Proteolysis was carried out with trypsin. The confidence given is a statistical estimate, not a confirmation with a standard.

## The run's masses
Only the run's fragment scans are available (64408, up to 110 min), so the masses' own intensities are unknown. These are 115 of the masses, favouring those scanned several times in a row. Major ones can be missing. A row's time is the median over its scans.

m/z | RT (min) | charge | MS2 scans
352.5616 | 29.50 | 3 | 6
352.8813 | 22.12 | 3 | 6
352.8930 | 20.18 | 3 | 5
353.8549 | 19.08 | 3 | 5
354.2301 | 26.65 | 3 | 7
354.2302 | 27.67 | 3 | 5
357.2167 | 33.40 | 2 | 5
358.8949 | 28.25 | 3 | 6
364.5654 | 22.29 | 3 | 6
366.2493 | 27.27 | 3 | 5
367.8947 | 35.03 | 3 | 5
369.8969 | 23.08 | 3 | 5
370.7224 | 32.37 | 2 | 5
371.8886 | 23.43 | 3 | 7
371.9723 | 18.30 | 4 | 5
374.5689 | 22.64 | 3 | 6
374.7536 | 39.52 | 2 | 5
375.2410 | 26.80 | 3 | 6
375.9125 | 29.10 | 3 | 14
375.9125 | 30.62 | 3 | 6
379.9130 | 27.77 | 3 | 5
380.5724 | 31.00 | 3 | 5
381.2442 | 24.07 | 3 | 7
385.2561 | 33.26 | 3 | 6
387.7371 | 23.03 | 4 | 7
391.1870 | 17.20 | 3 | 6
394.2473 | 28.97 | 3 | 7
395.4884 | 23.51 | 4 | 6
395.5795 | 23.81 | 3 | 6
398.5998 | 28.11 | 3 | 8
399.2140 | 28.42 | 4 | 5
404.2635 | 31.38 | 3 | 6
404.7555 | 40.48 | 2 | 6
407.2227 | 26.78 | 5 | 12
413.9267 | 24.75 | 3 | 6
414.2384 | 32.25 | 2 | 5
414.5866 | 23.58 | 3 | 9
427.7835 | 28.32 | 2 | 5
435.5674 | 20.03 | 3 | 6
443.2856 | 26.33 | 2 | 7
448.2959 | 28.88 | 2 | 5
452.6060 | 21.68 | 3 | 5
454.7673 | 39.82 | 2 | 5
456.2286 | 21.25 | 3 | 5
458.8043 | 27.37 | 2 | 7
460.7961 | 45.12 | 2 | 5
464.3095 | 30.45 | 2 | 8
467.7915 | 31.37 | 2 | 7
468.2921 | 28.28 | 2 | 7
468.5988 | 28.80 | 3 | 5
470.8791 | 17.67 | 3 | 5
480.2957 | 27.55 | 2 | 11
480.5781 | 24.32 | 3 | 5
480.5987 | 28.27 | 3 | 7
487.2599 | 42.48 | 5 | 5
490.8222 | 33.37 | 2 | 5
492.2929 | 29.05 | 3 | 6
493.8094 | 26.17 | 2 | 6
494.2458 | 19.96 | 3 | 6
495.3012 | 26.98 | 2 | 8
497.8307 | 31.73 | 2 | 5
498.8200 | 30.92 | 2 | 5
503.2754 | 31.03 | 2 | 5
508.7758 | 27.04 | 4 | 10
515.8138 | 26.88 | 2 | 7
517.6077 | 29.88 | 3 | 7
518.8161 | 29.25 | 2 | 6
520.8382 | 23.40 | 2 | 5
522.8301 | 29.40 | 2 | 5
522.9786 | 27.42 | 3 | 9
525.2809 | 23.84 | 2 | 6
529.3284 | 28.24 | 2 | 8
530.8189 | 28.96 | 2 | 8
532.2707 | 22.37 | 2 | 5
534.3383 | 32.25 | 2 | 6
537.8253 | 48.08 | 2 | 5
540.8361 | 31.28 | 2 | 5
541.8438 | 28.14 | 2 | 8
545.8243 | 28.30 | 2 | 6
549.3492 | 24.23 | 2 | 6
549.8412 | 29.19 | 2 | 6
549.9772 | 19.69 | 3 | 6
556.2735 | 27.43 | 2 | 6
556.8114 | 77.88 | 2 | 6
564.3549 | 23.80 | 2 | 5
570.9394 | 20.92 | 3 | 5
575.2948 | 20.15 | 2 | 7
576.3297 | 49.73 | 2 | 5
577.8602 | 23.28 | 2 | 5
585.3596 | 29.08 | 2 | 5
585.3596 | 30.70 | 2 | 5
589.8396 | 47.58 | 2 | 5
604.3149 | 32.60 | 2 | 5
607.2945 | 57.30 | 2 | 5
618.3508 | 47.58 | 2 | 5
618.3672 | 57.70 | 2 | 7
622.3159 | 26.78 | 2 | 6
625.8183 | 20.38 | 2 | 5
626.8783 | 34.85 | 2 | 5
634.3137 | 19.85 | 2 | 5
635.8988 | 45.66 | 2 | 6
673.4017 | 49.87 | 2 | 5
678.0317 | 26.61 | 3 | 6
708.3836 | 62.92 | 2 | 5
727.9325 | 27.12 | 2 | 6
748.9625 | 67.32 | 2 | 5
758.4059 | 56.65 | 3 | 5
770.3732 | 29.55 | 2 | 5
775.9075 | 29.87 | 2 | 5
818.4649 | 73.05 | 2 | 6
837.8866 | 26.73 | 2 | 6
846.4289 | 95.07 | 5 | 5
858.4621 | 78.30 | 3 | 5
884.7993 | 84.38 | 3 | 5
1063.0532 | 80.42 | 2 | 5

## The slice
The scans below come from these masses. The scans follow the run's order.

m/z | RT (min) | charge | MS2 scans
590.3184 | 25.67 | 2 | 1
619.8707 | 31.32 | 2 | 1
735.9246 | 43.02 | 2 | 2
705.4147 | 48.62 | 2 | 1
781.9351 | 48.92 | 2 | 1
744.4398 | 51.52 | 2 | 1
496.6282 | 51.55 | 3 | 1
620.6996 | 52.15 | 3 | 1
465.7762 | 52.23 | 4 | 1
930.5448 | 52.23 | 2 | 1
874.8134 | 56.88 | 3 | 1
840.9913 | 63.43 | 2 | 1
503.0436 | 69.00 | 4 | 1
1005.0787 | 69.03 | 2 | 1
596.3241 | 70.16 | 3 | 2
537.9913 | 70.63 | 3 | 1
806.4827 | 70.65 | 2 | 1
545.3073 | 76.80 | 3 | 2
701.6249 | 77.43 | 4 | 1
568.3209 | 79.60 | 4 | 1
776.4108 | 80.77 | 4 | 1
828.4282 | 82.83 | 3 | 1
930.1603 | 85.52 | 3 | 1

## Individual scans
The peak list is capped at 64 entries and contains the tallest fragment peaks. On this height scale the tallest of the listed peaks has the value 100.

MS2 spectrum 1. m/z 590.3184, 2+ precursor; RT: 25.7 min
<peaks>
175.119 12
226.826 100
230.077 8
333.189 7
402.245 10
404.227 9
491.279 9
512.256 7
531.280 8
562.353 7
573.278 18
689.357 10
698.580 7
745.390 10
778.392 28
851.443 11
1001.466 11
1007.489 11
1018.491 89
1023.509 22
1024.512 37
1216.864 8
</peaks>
ID: (tmtpro)-GESAEVQR
Probability: 0.75
Runners-up: none
Assignments: y1 175.119 | y3 402.245 | b2 491.279 | y6 689.357 | b5 778.392

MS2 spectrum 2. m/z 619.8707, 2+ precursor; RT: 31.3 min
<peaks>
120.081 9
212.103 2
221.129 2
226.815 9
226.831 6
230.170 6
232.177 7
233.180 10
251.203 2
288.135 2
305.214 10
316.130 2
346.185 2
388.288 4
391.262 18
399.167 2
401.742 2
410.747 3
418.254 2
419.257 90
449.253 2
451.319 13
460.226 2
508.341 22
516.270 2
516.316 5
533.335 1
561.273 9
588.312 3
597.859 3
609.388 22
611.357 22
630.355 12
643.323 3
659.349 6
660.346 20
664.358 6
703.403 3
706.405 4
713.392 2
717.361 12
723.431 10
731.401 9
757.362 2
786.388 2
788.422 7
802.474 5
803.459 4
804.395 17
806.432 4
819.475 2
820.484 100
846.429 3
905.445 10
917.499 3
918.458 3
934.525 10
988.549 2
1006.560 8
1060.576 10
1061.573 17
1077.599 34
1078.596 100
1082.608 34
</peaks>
ID: no reliable match

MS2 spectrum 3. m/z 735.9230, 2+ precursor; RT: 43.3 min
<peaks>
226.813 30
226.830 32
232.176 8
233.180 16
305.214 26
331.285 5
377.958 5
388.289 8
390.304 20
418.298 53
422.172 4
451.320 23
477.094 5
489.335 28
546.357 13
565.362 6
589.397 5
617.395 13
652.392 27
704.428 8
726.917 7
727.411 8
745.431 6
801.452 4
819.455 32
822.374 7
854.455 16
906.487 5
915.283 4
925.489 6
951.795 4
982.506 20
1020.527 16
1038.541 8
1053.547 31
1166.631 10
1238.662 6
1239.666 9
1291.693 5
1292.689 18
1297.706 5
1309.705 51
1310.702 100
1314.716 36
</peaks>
ID: (tmtpro)-LAGASDSNK(tmtpro)
Probability: 0.99
Runners-up: none
Assignments: tag ion 305.214 | a1 390.304 | b1 418.298 | y1 451.320 | b2 489.335 | b3 546.357 | y2 565.362 | a4 589.397 | b4 617.395 | y3 652.392 | b5 704.428 | precursor-H2O++ 726.917 | precursor-NH3++ 727.411 | b6 819.455 | y5 854.455 | b7 906.487 | y6 925.489 | y7 982.506 | b8 1020.527 | y8 1053.547

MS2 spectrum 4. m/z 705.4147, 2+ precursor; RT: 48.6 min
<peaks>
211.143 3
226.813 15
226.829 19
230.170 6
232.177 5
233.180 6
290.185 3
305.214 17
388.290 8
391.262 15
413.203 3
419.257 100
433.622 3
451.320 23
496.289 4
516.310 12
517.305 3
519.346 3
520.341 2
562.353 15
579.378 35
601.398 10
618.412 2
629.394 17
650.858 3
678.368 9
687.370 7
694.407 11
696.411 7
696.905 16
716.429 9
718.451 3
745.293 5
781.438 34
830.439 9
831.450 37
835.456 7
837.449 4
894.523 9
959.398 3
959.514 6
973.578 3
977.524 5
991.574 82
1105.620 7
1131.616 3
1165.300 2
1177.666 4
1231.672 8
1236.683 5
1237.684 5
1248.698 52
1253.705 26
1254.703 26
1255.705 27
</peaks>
ID: (tmtpro)-NPLSDQK(tmtpro)
Probability: 0.99
Runners-up: none
Assignments: internal PL 211.143 | tag ion 305.214 | a1 391.262 | internal PLSD 413.203 | b1 419.257 | y1 451.320 | y6++ 496.289 | b2 516.310 | y2-NH3 562.353 | y2 579.378 | a3 601.398 | b3 629.394 | y3 694.407 | precursor-H2O++ 696.411 | precursor-NH3++ 696.905 | b4 716.429 | y4 781.438 | b5 831.450 | y5 894.523 | b6 959.514 | y6 991.574

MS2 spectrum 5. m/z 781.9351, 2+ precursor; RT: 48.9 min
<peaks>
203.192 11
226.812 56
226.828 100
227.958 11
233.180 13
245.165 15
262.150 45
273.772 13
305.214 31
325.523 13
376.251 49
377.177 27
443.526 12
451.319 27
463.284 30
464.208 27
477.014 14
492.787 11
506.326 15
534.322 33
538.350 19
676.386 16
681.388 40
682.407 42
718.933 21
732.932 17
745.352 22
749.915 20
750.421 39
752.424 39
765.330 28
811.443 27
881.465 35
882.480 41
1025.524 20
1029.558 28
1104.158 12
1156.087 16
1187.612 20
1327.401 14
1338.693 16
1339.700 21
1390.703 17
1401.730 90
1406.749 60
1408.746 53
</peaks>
ID: (tmtpro)-ASAFAEGSSK(tmtpro)
Probability: 0.99
Runners-up: none
Assignments: tag ion 305.214 | b1 376.251 | y1 451.319 | b2 463.284 | a3 506.326 | b3 534.322 | y2 538.350 | b4 681.388 | y4 682.407 | b5 752.424 | y5 811.443 | b6 881.465 | y6 882.480 | b8 1025.524 | y7 1029.558 | y9 1187.612

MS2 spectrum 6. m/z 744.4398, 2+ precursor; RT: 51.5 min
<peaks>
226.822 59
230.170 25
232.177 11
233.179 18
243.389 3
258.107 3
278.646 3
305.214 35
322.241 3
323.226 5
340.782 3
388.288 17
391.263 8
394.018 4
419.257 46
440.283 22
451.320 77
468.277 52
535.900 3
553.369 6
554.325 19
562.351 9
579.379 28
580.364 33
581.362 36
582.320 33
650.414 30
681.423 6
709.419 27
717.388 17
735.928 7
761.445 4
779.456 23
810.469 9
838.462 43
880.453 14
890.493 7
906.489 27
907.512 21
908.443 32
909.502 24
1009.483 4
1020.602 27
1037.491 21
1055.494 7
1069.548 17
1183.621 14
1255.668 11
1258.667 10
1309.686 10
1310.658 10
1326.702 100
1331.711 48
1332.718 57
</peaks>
ID: (tmtpro)-YLQEAQK(tmtpro)
Probability: 0.99
Runners-up: none
Assignments: tag ion 305.214 | a1 440.283 | y1 451.320 | b1 468.277 | a2 553.369 | y2-NH3 562.351 | y2 579.379 | b2 581.362 | y3 650.414 | a3 681.423 | b3 709.419 | precursor-NH3++ 735.928 | y4-H2O 761.445 | y4 779.456 | a4 810.469 | b4 838.462 | y5-NH3 890.493 | y5 907.512 | b5 909.502 | y6 1020.602

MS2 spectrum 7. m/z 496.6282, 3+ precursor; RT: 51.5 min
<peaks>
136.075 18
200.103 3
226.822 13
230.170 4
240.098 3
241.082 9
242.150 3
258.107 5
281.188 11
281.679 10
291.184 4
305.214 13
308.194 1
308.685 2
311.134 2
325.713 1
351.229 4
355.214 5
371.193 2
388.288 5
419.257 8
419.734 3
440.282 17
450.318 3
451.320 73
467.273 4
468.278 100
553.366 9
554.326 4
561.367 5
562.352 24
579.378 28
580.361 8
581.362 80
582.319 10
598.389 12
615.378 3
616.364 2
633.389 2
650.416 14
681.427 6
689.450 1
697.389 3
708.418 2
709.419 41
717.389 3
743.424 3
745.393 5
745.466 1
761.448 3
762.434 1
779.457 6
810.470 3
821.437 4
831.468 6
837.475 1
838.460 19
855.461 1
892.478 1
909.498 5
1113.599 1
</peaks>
The same neutral mass as scan 6, in a different charge state and at about the same time. The peaks in common include scan 6's b2, b3, b4, b5, y1, y2, y3 and y4.
ID: (tmtpro)-YLQEAQK(tmtpro)
Probability: 0.99
Runners-up: none
Assignments: imm. Y 136.075 | internal AQ 200.103 | internal QE-H2O 240.098 | internal LQ 242.150 | internal QE 258.107 | y2-NH3++ 281.679 | tag ion 305.214 | y3++ 325.713 | internal LQE 371.193 | a1 440.282 | y1 451.320 | b1 468.278 | a2 553.366 | y2-H2O 561.367 | y2-NH3 562.352 | y2 579.378 | b2 581.362 | y3-NH3 633.389 | y3 650.416 | a3 681.427 | b3 709.419 | y4-H2O 761.448 | y4-NH3 762.434 | y4 779.457 | a4 810.470 | b4-NH3 821.437 | b4 838.460 | b5-NH3 892.478 | b5 909.498

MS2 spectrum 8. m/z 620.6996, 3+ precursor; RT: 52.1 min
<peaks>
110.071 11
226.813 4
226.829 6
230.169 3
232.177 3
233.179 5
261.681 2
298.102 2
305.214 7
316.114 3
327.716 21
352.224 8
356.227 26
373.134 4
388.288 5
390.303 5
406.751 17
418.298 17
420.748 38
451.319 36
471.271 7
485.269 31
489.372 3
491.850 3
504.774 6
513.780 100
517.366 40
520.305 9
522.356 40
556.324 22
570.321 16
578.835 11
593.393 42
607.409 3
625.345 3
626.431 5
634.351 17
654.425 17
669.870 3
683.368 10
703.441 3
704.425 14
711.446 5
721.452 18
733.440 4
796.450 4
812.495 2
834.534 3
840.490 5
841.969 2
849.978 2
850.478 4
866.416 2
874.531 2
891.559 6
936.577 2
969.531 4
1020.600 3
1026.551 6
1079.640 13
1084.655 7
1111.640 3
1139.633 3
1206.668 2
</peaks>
ID: (tmtpro)-LVHGEEGLQAAK(tmtpro)
Probability: 0.99
Runners-up: none
Assignments: imm. H 110.071 | y2++ 261.681 | internal GEE-H2O 298.102 | tag ion 305.214 | internal GEE 316.114 | b3++ 327.716 | b4++ 356.227 | internal GEEG 373.134 | a1 390.303 | b1 418.298 | b5++ 420.748 | y1 451.319 | b6++ 485.269 | a2 489.372 | b7-H2O++ 504.774 | b7++ 513.780 | b2 517.366 | y2 522.356 | b8++ 570.321 | y3 593.393 | b9-H2O++ 625.345 | a3 626.431 | b9++ 634.351 | b3 654.425 | b10++ 669.870 | y4-H2O 703.441 | y4-NH3 704.425 | b4 711.446 | y4 721.452 | a5 812.495 | y5 834.534 | b5 840.490 | y6-NH3 874.531 | y6 891.559 | b6 969.531 | y7 1020.600 | b7 1026.551 | a8 1111.640 | b8 1139.633 | y9 1206.668

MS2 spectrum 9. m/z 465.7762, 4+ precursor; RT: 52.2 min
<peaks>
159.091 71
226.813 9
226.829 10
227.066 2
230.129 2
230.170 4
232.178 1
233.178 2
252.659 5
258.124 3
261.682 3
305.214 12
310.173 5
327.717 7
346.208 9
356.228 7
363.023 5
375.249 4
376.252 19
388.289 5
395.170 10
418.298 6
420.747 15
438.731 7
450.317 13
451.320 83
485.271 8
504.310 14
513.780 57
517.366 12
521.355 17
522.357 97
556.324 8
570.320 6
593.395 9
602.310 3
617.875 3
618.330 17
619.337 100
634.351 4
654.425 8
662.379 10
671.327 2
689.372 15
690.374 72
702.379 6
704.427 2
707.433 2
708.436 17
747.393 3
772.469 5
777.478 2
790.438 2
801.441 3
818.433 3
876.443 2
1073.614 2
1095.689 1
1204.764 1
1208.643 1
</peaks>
Same neutral mass as scan 8, in a different charge state and at about the same time. Recurring here: scan 8's b6++, b7++, b8++, b9++, y1, y2, y2++ and y3.
ID: (tmtpro)-LVHGEEGLQAAK(tmtpro)
Probability: 0.99
Runners-up: none
Assignments: y2++ 261.682 | tag ion 305.214 | b3++ 327.717 | b4++ 356.228 | b1 418.298 | b5++ 420.747 | y1 451.320 | b6++ 485.271 | b7++ 513.780 | b2 517.366 | y2 522.357 | b8++ 570.320 | y3 593.395 | b9++ 634.351 | b3 654.425 | y4-NH3 704.427

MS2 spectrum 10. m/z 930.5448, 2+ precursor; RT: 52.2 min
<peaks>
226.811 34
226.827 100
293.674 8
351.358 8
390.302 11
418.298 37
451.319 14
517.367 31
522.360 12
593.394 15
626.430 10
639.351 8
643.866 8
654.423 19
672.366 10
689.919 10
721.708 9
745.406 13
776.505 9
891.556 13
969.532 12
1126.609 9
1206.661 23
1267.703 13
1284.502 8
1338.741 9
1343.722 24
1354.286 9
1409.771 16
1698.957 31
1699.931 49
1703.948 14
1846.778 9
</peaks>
The same neutral mass as scan 9, at another charge and at about the same time. Shared peaks include that scan's b1, b2, b3, y1, y2 and y3.
ID: (tmtpro)-LVHGEEGLQAAK(tmtpro)
Probability: 0.99
Runners-up: none
Assignments: a1 390.302 | b1 418.298 | y1 451.319 | b2 517.367 | y2 522.360 | y3 593.394 | a3 626.430 | b3 654.423 | y10++ 672.366 | y6 891.556 | b6 969.532 | y9 1206.661 | b9 1267.703 | b10 1338.741 | y10 1343.722 | b11 1409.771

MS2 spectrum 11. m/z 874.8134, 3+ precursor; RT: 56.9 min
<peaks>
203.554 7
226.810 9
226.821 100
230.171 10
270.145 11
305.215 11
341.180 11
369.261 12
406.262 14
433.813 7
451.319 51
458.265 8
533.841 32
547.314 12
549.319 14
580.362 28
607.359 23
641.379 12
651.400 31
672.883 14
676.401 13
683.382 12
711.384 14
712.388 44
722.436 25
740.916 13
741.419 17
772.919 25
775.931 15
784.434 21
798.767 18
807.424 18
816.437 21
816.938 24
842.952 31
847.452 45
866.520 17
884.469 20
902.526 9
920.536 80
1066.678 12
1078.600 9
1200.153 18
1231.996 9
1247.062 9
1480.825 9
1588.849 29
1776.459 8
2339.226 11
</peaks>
ID: (tmtpro)-K(tmtpro)ITDM(ox)MAESAPTAAEK(tmtpro)
Probability: 0.95
Runners-up: none
Assignments: internal APT 270.145 | tag ion 305.215 | internal APTA 341.180 | b1++ 369.261 | y1 451.319 | b4++ 533.841 | y2 580.362 | b5++ 607.359 | y3 651.400 | b6++ 672.883 | y4 722.436 | b8++ 772.919 | b9-H2O++ 807.424 | b9++ 816.437 | b9++ isotope 816.938 | b10-H2O++ 842.952 | y6-H2O 902.526 | y6 920.536 | b4 1066.678 | y8 1078.600 | b8-CH4SO 1480.825

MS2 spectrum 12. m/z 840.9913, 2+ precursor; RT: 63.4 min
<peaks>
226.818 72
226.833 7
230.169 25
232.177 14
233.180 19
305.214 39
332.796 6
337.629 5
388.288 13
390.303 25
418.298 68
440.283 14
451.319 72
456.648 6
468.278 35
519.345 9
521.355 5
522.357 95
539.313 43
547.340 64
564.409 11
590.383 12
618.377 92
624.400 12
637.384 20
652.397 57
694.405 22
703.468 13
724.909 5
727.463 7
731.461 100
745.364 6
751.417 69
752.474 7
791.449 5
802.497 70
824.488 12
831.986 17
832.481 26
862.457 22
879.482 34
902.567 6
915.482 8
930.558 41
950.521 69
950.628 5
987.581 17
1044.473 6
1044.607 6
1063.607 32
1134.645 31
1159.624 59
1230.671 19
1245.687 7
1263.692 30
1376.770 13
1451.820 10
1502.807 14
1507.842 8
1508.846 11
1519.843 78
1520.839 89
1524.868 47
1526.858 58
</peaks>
ID: (tmtpro)-LEALAQGGDAK(tmtpro)
Probability: 0.99
Runners-up: none
Assignments: tag ion 305.214 | a1 390.303 | b1 418.298 | y1 451.319 | a2 519.345 | y2 522.357 | b2 547.340 | a3 590.383 | b3 618.377 | y3 637.384 | y4 694.405 | a4 703.468 | b4 731.461 | b5 802.497 | precursor-H2O++ 831.986 | precursor-NH3++ 832.481 | y6-NH3 862.457 | y6 879.482 | a6 902.567 | b6 930.558 | y7 950.521 | b7 987.581 | b8 1044.607 | y8 1063.607 | y9 1134.645 | b9 1159.624 | b10 1230.671 | y10 1263.692

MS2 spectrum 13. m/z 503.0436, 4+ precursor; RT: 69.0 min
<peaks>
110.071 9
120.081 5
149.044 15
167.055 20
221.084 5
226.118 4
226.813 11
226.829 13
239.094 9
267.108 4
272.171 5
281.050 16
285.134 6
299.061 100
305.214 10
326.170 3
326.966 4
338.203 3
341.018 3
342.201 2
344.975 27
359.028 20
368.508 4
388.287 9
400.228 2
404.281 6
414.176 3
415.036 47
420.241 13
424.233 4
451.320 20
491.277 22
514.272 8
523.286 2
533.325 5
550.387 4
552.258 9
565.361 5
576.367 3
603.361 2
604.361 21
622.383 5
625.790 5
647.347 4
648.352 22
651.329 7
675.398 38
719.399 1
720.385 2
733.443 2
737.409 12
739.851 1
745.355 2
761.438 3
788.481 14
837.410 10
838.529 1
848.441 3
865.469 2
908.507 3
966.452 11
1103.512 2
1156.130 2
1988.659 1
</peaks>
ID: (tmtpro)-ADIAIIATAQN(deam)GNK(tmtpro)
Probability: 0.90
Runners-up: none
Assignments: tag ion 305.214 | y1 451.320 | b2 491.277 | y2 565.361 | a3 576.367 | b3 604.361 | y3 622.383 | b4 675.398 | y4-H2O 719.399 | y4-NH3 720.385 | y4 737.409 | b5 788.481 | y5-NH3 848.441 | y5 865.469

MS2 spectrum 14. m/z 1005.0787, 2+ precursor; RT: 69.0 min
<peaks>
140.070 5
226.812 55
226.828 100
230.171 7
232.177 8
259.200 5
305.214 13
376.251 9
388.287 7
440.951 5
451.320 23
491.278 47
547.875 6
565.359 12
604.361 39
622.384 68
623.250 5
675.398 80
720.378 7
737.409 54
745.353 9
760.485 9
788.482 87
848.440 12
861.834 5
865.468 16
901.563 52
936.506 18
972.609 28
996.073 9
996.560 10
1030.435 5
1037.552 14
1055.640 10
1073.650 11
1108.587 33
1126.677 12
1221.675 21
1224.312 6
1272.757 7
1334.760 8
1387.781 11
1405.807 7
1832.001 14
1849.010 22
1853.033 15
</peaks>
Same neutral mass as scan 13, at another charge and at about the same time. Shared peaks include that scan's b3, b4, b5, y1, y2, y3, y4 and y5.
ID: (tmtpro)-ADIAIIATAQN(deam)GNK(tmtpro)
Probability: 0.99
Runners-up: none
Assignments: tag ion 305.214 | b1 376.251 | y1 451.320 | b2 491.278 | y2 565.359 | b3 604.361 | y3 622.384 | b4 675.398 | y4-NH3 720.378 | y4 737.409 | a5 760.485 | b5 788.482 | y5-NH3 848.440 | y5 865.468 | b6 901.563 | y6 936.506 | b7 972.609 | precursor-H2O++ 996.073 | precursor-NH3++ 996.560 | y7 1037.552 | b8-H2O 1055.640 | b8 1073.650 | y8 1108.587 | b9-H2O 1126.677 | y9 1221.675 | b10 1272.757 | y10 1334.760 | b11 1387.781 | y11 1405.807

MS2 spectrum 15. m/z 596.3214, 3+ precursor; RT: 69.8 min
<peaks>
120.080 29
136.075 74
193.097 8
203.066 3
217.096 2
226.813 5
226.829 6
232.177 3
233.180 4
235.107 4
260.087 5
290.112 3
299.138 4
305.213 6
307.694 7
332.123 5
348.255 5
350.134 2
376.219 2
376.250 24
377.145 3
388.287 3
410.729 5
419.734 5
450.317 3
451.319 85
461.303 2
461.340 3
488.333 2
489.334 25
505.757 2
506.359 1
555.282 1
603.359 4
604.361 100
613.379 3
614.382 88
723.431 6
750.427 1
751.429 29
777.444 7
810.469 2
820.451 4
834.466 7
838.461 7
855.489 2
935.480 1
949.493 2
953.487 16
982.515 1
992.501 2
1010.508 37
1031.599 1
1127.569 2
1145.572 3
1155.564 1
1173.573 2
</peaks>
ID: (tmtpro)-AIDFSDGYYK(tmtpro)
Probability: 0.99
Runners-up: none
Assignments: imm. F 120.080 | imm. Y 136.075 | internal SD 203.066 | internal FS-H2O 217.096 | internal FS 235.107 | internal SDG 260.087 | tag ion 305.213 | y2++ 307.694 | internal DFS-H2O 332.123 | a1 348.255 | internal DFS 350.134 | b1 376.250 | y1 451.319 | a2 461.340 | b2 489.334 | b3 604.361 | y2 614.382 | a4 723.431 | b4 751.429 | y3 777.444 | a5 810.469 | b5-H2O 820.451 | y4 834.466 | b5 838.461 | b6-H2O 935.480 | y5 949.493 | b6 953.487 | a7 982.515 | b7-H2O 992.501 | b7 1010.508 | a8 1145.572 | b8-H2O 1155.564 | b8 1173.573

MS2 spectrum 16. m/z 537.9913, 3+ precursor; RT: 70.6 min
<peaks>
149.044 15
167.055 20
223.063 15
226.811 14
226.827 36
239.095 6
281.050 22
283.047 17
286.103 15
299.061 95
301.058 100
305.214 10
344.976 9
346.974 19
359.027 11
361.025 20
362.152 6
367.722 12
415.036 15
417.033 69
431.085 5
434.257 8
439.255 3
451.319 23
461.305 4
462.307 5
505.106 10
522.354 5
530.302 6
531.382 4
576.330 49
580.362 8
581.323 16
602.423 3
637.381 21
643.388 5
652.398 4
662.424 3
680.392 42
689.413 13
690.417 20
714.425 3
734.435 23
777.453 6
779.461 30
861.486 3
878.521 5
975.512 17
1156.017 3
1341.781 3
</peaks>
ID: (tmtpro)-EFVVVPGEK(tmtpro)
Probability: 0.99
Runners-up: none
Assignments: tag ion 305.214 | y4++ 367.722 | b1 434.257 | y1 451.319 | y2 580.362 | b2 581.323 | y3 637.381 | a3 652.398 | b3 680.392 | y4 734.435 | b4 779.461 | b5 878.521

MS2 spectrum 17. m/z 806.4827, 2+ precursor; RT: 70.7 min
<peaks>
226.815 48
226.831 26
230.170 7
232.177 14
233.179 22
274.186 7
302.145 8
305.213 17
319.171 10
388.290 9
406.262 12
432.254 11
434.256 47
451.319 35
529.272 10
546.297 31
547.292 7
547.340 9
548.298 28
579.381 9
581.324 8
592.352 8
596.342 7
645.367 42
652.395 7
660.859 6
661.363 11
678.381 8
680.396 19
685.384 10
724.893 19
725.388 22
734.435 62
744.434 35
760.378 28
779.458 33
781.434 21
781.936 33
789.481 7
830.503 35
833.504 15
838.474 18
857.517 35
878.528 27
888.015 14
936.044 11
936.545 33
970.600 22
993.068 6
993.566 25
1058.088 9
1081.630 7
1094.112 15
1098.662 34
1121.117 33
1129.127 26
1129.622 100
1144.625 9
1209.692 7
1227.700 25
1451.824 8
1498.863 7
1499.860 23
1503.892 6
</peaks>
The same neutral mass as scan 16, in a different charge state and at about the same time. The peaks in common include that scan's b1, b2, b3, b4, b5, y1 and y4.
ID: (tmtpro)-EFVVVPGEK(tmtpro)
Probability: 0.99
Runners-up: none
Assignments: tag ion 305.213 | a1 406.262 | b1 434.256 | y1 451.319 | b2 581.324 | a3 652.395 | b3 680.396 | y4 734.435 | b4 779.458 | y5 833.504 | b5 878.528
Likely interfering peptide: (tmtpro)-ENPDK(tmtpro)EQLLVVNLSGR (3+), giving y3 319.171 | y4 432.254 | y5 546.297 | b2 548.298 | y6 645.367 | y7 744.434 | b4 760.378 | y8 857.517 | y9 970.600 | y10 1098.662 | y11 1227.700

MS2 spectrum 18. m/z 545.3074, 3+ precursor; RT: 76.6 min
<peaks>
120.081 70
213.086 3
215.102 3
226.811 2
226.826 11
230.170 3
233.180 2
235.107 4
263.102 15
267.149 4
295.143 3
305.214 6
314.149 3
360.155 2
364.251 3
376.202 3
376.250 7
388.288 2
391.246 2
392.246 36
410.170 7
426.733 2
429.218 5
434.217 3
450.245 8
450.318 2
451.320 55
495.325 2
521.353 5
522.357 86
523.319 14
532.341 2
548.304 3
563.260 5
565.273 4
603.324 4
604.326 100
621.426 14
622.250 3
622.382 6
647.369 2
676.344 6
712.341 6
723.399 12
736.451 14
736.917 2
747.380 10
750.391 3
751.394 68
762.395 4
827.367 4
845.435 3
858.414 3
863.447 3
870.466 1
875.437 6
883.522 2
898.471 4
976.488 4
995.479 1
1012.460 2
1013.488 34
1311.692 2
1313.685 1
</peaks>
ID: (tmtpro)-SPDFFDVAK(tmtpro)
Probability: 0.99
Runners-up: none
Assignments: imm. F 120.081 | internal PD 213.086 | internal DV 215.102 | internal DF-CO 235.107 | internal DF 263.102 | internal FF-CO 267.149 | internal FF 295.143 | tag ion 305.214 | internal PDF 360.155 | a1 364.251 | b1 392.246 | internal DFF 410.170 | y1 451.320 | y2 522.357 | b3 604.326 | y3 621.426 | internal PDFFD 622.250 | a4 723.399 | y4 736.451 | b4 751.394 | a5 870.466 | y5 883.522 | b5 898.471 | b6-H2O 995.479 | b6 1013.488

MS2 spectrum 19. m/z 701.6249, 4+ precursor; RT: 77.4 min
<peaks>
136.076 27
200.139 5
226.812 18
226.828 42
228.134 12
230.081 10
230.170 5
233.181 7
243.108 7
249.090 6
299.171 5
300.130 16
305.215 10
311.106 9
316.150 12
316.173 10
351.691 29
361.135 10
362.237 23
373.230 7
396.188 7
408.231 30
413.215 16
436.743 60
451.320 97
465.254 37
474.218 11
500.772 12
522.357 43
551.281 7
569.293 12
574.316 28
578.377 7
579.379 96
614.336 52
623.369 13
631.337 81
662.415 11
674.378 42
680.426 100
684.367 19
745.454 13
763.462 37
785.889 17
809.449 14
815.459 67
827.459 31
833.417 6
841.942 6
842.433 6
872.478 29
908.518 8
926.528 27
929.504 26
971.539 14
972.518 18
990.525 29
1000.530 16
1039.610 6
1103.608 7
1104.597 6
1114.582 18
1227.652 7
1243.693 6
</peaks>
ID: (tmtpro)-GPDGALGGANLGTSDLLYM(ox)TGAK(tmtpro)
Probability: 0.99
Runners-up: none
Assignments: imm. Y 136.076 | internal NL-CO 200.139 | internal NL 228.134 | internal GAN 243.108 | internal M(ox)T 249.090 | internal ANL 299.171 | internal GGAN 300.130 | tag ion 305.215 | internal YM(ox) 311.106 | internal SDL 316.150 | internal GTSD 361.135 | b1 362.237 | y1 451.320 | y2 522.357 | b3 574.316 | y3 579.379 | b4 631.337 | y4-H2O 662.415 | y4 680.426 | b5-H2O 684.367 | y5-CH4SO 763.462 | y5-H2O 809.449 | b6 815.459 | y5 827.459 | b7 872.478 | y6-CH4SO 926.528 | b8 929.504 | y6-H2O 972.518 | y6 990.525 | b9 1000.530 | y7-CH4SO 1039.610 | y7 1103.608 | b10 1114.582

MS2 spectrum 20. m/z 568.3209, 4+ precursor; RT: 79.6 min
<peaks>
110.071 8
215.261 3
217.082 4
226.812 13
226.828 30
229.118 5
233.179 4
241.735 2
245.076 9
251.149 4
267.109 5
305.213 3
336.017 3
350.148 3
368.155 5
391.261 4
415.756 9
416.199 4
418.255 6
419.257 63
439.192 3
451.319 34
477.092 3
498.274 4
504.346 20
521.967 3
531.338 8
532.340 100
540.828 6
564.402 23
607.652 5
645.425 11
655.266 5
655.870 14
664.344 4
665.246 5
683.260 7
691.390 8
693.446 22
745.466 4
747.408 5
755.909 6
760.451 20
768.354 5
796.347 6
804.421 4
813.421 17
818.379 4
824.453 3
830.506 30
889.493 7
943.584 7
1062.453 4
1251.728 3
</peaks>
ID: (tmtpro)-NLLDQ(deam)ATEHLHELK(tmtpro)
Probability: 0.99
Runners-up: none
Assignments: imm. H 110.071 | internal DQ(deam)-CO 217.082 | internal LD 229.118 | internal DQ(deam) 245.076 | internal HL 251.149 | internal EH 267.109 | tag ion 305.213 | internal TEH-H2O 350.148 | internal TEH 368.155 | a1 391.261 | y4++ 415.756 | b1 419.257 | internal ATEH 439.192 | y1 451.319 | a2 504.346 | b2 532.340 | y6++ 540.828 | y2 564.402 | b3 645.425 | y8++ 655.870 | b9++ 664.344 | y9++ 691.390 | y3 693.446 | y10++ 755.909 | b4 760.451 | y11-H2O++ 804.421 | y11++ 813.421 | y4 830.506 | b5 889.493 | y5 943.584

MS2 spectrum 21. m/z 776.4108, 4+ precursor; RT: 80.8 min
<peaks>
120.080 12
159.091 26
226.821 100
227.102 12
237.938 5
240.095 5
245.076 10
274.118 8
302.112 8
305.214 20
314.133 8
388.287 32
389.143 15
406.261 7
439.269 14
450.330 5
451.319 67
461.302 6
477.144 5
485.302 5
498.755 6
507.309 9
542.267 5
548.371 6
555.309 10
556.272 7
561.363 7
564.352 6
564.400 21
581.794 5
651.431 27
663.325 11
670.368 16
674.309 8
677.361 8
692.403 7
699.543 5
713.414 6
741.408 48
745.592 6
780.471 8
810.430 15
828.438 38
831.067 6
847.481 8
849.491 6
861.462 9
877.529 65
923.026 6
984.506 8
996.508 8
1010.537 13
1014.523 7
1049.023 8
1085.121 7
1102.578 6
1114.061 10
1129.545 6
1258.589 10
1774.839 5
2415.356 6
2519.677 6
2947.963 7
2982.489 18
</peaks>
ID: (tmtpro)-TTYASWDEFMK(tmtpro)QEPESIK(tmtpro)
Probability: 0.99
Runners-up: none
Assignments: imm. F 120.080 | imm. W 159.091 | internal EP 227.102 | internal DE 245.076 | internal SW 274.118 | internal WD 302.112 | tag ion 305.214 | internal PES 314.133 | internal SWD 389.143 | b1 406.261 | y5++ 439.269 | y1 451.319 | b2 507.309 | internal K(tmtpro)Q 561.363 | internal MK(tmtpro) 564.352 | y2 564.400 | y3 651.431 | b3 670.368 | internal MK(tmtpro)Q 692.403 | a4 713.414 | b4 741.408 | y4 780.471 | b5-H2O 810.430 | b5 828.438 | y9++ 849.491 | y5 877.529 | y10++ 923.026 | b6-H2O 996.508 | b6 1014.523 | b12++ 1049.023 | b7 1129.545 | b8 1258.589

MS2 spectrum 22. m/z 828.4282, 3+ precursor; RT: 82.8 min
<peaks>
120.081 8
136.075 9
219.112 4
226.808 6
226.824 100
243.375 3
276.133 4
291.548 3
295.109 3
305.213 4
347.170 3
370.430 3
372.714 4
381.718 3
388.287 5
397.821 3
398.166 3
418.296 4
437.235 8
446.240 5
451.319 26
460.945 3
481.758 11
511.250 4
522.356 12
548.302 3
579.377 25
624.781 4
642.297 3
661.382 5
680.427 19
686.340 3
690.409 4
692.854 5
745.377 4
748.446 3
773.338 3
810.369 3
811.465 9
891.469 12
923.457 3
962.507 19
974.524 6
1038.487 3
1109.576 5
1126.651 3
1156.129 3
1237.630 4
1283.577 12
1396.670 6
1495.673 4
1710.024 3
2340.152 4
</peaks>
Compared with scan 19, the neutral mass is about 320.21 Da lighter. The peaks in common include scan 19's y1, y2, y3 and y4.
ID: GPDGALGGANLGTSDLLYMTGAK(tmtpro)
Probability: 0.99
Runners-up: none
Assignments: imm. Y 136.075 | tag ion 305.213 | b5 398.166 | y1 451.319 | b6 511.250 | y2 522.356 | y3 579.377 | y4 680.427 | b10 810.369 | y5 811.465 | b11 923.457 | y6 974.524 | b15 1283.577 | b16 1396.670

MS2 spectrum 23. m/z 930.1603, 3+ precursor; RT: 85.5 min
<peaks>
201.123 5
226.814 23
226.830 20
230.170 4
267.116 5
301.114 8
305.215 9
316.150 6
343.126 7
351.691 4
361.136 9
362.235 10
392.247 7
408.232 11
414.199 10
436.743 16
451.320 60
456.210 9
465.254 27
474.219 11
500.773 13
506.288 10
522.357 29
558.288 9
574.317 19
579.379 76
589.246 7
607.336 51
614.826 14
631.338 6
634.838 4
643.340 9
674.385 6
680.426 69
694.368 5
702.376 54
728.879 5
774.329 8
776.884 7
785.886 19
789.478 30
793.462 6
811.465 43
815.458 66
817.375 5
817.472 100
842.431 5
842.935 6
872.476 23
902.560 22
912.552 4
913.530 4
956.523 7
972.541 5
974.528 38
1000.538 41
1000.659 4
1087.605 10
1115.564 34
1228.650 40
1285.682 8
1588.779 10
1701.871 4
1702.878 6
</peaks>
Against scan 22, the neutral mass is about 305.20 Da heavier. Recurring here: scan 22's y1, y2, y3, y4, y5 and y6. Shifted by that mass: that scan's b10 to 1115.564, b11 to 1228.650, b15 to 1588.779, b16 to 1701.871.
ID: (tmtpro)-GPDGALGGAN(deam)LGTSDLLYMTGAK(tmtpro)
Probability: 0.99
Runners-up: none
Assignments: internal GGAN(deam) 301.114 | tag ion 305.215 | internal SDL 316.150 | internal GTSD 361.136 | b1 362.235 | y1 451.320 | y2 522.357 | b3 574.317 | y3 579.379 | b4 631.338 | y4 680.426 | b5 702.376 | y5-H2O 793.462 | y5 811.465 | b6 815.458 | b7 872.476 | y6-H2O 956.523 | a9 972.541 | y6 974.528 | b9 1000.538 | y7 1087.605 | b10 1115.564 | b11 1228.650 | b12 1285.682 | b15 1588.779 | b16 1701.871 | b16 isotope 1702.878

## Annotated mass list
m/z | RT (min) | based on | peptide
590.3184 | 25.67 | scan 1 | (tmtpro)-GESAEVQR (uncertain)
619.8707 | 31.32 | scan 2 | no label
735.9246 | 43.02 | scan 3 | (tmtpro)-LAGASDSNK(tmtpro)
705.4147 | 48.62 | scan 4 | (tmtpro)-NPLSDQK(tmtpro)
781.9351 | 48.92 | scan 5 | (tmtpro)-ASAFAEGSSK(tmtpro)
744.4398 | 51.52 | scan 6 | (tmtpro)-YLQEAQK(tmtpro)
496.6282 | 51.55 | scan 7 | (tmtpro)-YLQEAQK(tmtpro)
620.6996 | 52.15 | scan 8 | (tmtpro)-LVHGEEGLQAAK(tmtpro)
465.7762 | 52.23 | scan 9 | (tmtpro)-LVHGEEGLQAAK(tmtpro)
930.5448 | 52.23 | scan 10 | (tmtpro)-LVHGEEGLQAAK(tmtpro)
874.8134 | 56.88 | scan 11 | (tmtpro)-K(tmtpro)ITDM(ox)MAESAPTAAEK(tmtpro)
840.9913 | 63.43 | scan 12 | (tmtpro)-LEALAQGGDAK(tmtpro)
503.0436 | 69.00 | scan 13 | (tmtpro)-ADIAIIATAQN(deam)GNK(tmtpro)
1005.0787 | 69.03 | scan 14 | (tmtpro)-ADIAIIATAQN(deam)GNK(tmtpro)
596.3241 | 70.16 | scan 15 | (tmtpro)-AIDFSDGYYK(tmtpro)
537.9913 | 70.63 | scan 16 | (tmtpro)-EFVVVPGEK(tmtpro)
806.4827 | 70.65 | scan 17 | (tmtpro)-EFVVVPGEK(tmtpro)
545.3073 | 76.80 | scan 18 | (tmtpro)-SPDFFDVAK(tmtpro)
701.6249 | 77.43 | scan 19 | (tmtpro)-GPDGALGGANLGTSDLLYM(ox)TGAK(tmtpro)
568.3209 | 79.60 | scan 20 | (tmtpro)-NLLDQ(deam)ATEHLHELK(tmtpro)
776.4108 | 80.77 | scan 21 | (tmtpro)-TTYASWDEFMK(tmtpro)QEPESIK(tmtpro)
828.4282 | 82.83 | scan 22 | GPDGALGGANLGTSDLLYMTGAK(tmtpro)
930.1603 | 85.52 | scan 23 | (tmtpro)-GPDGALGGAN(deam)LGTSDLLYMTGAK(tmtpro)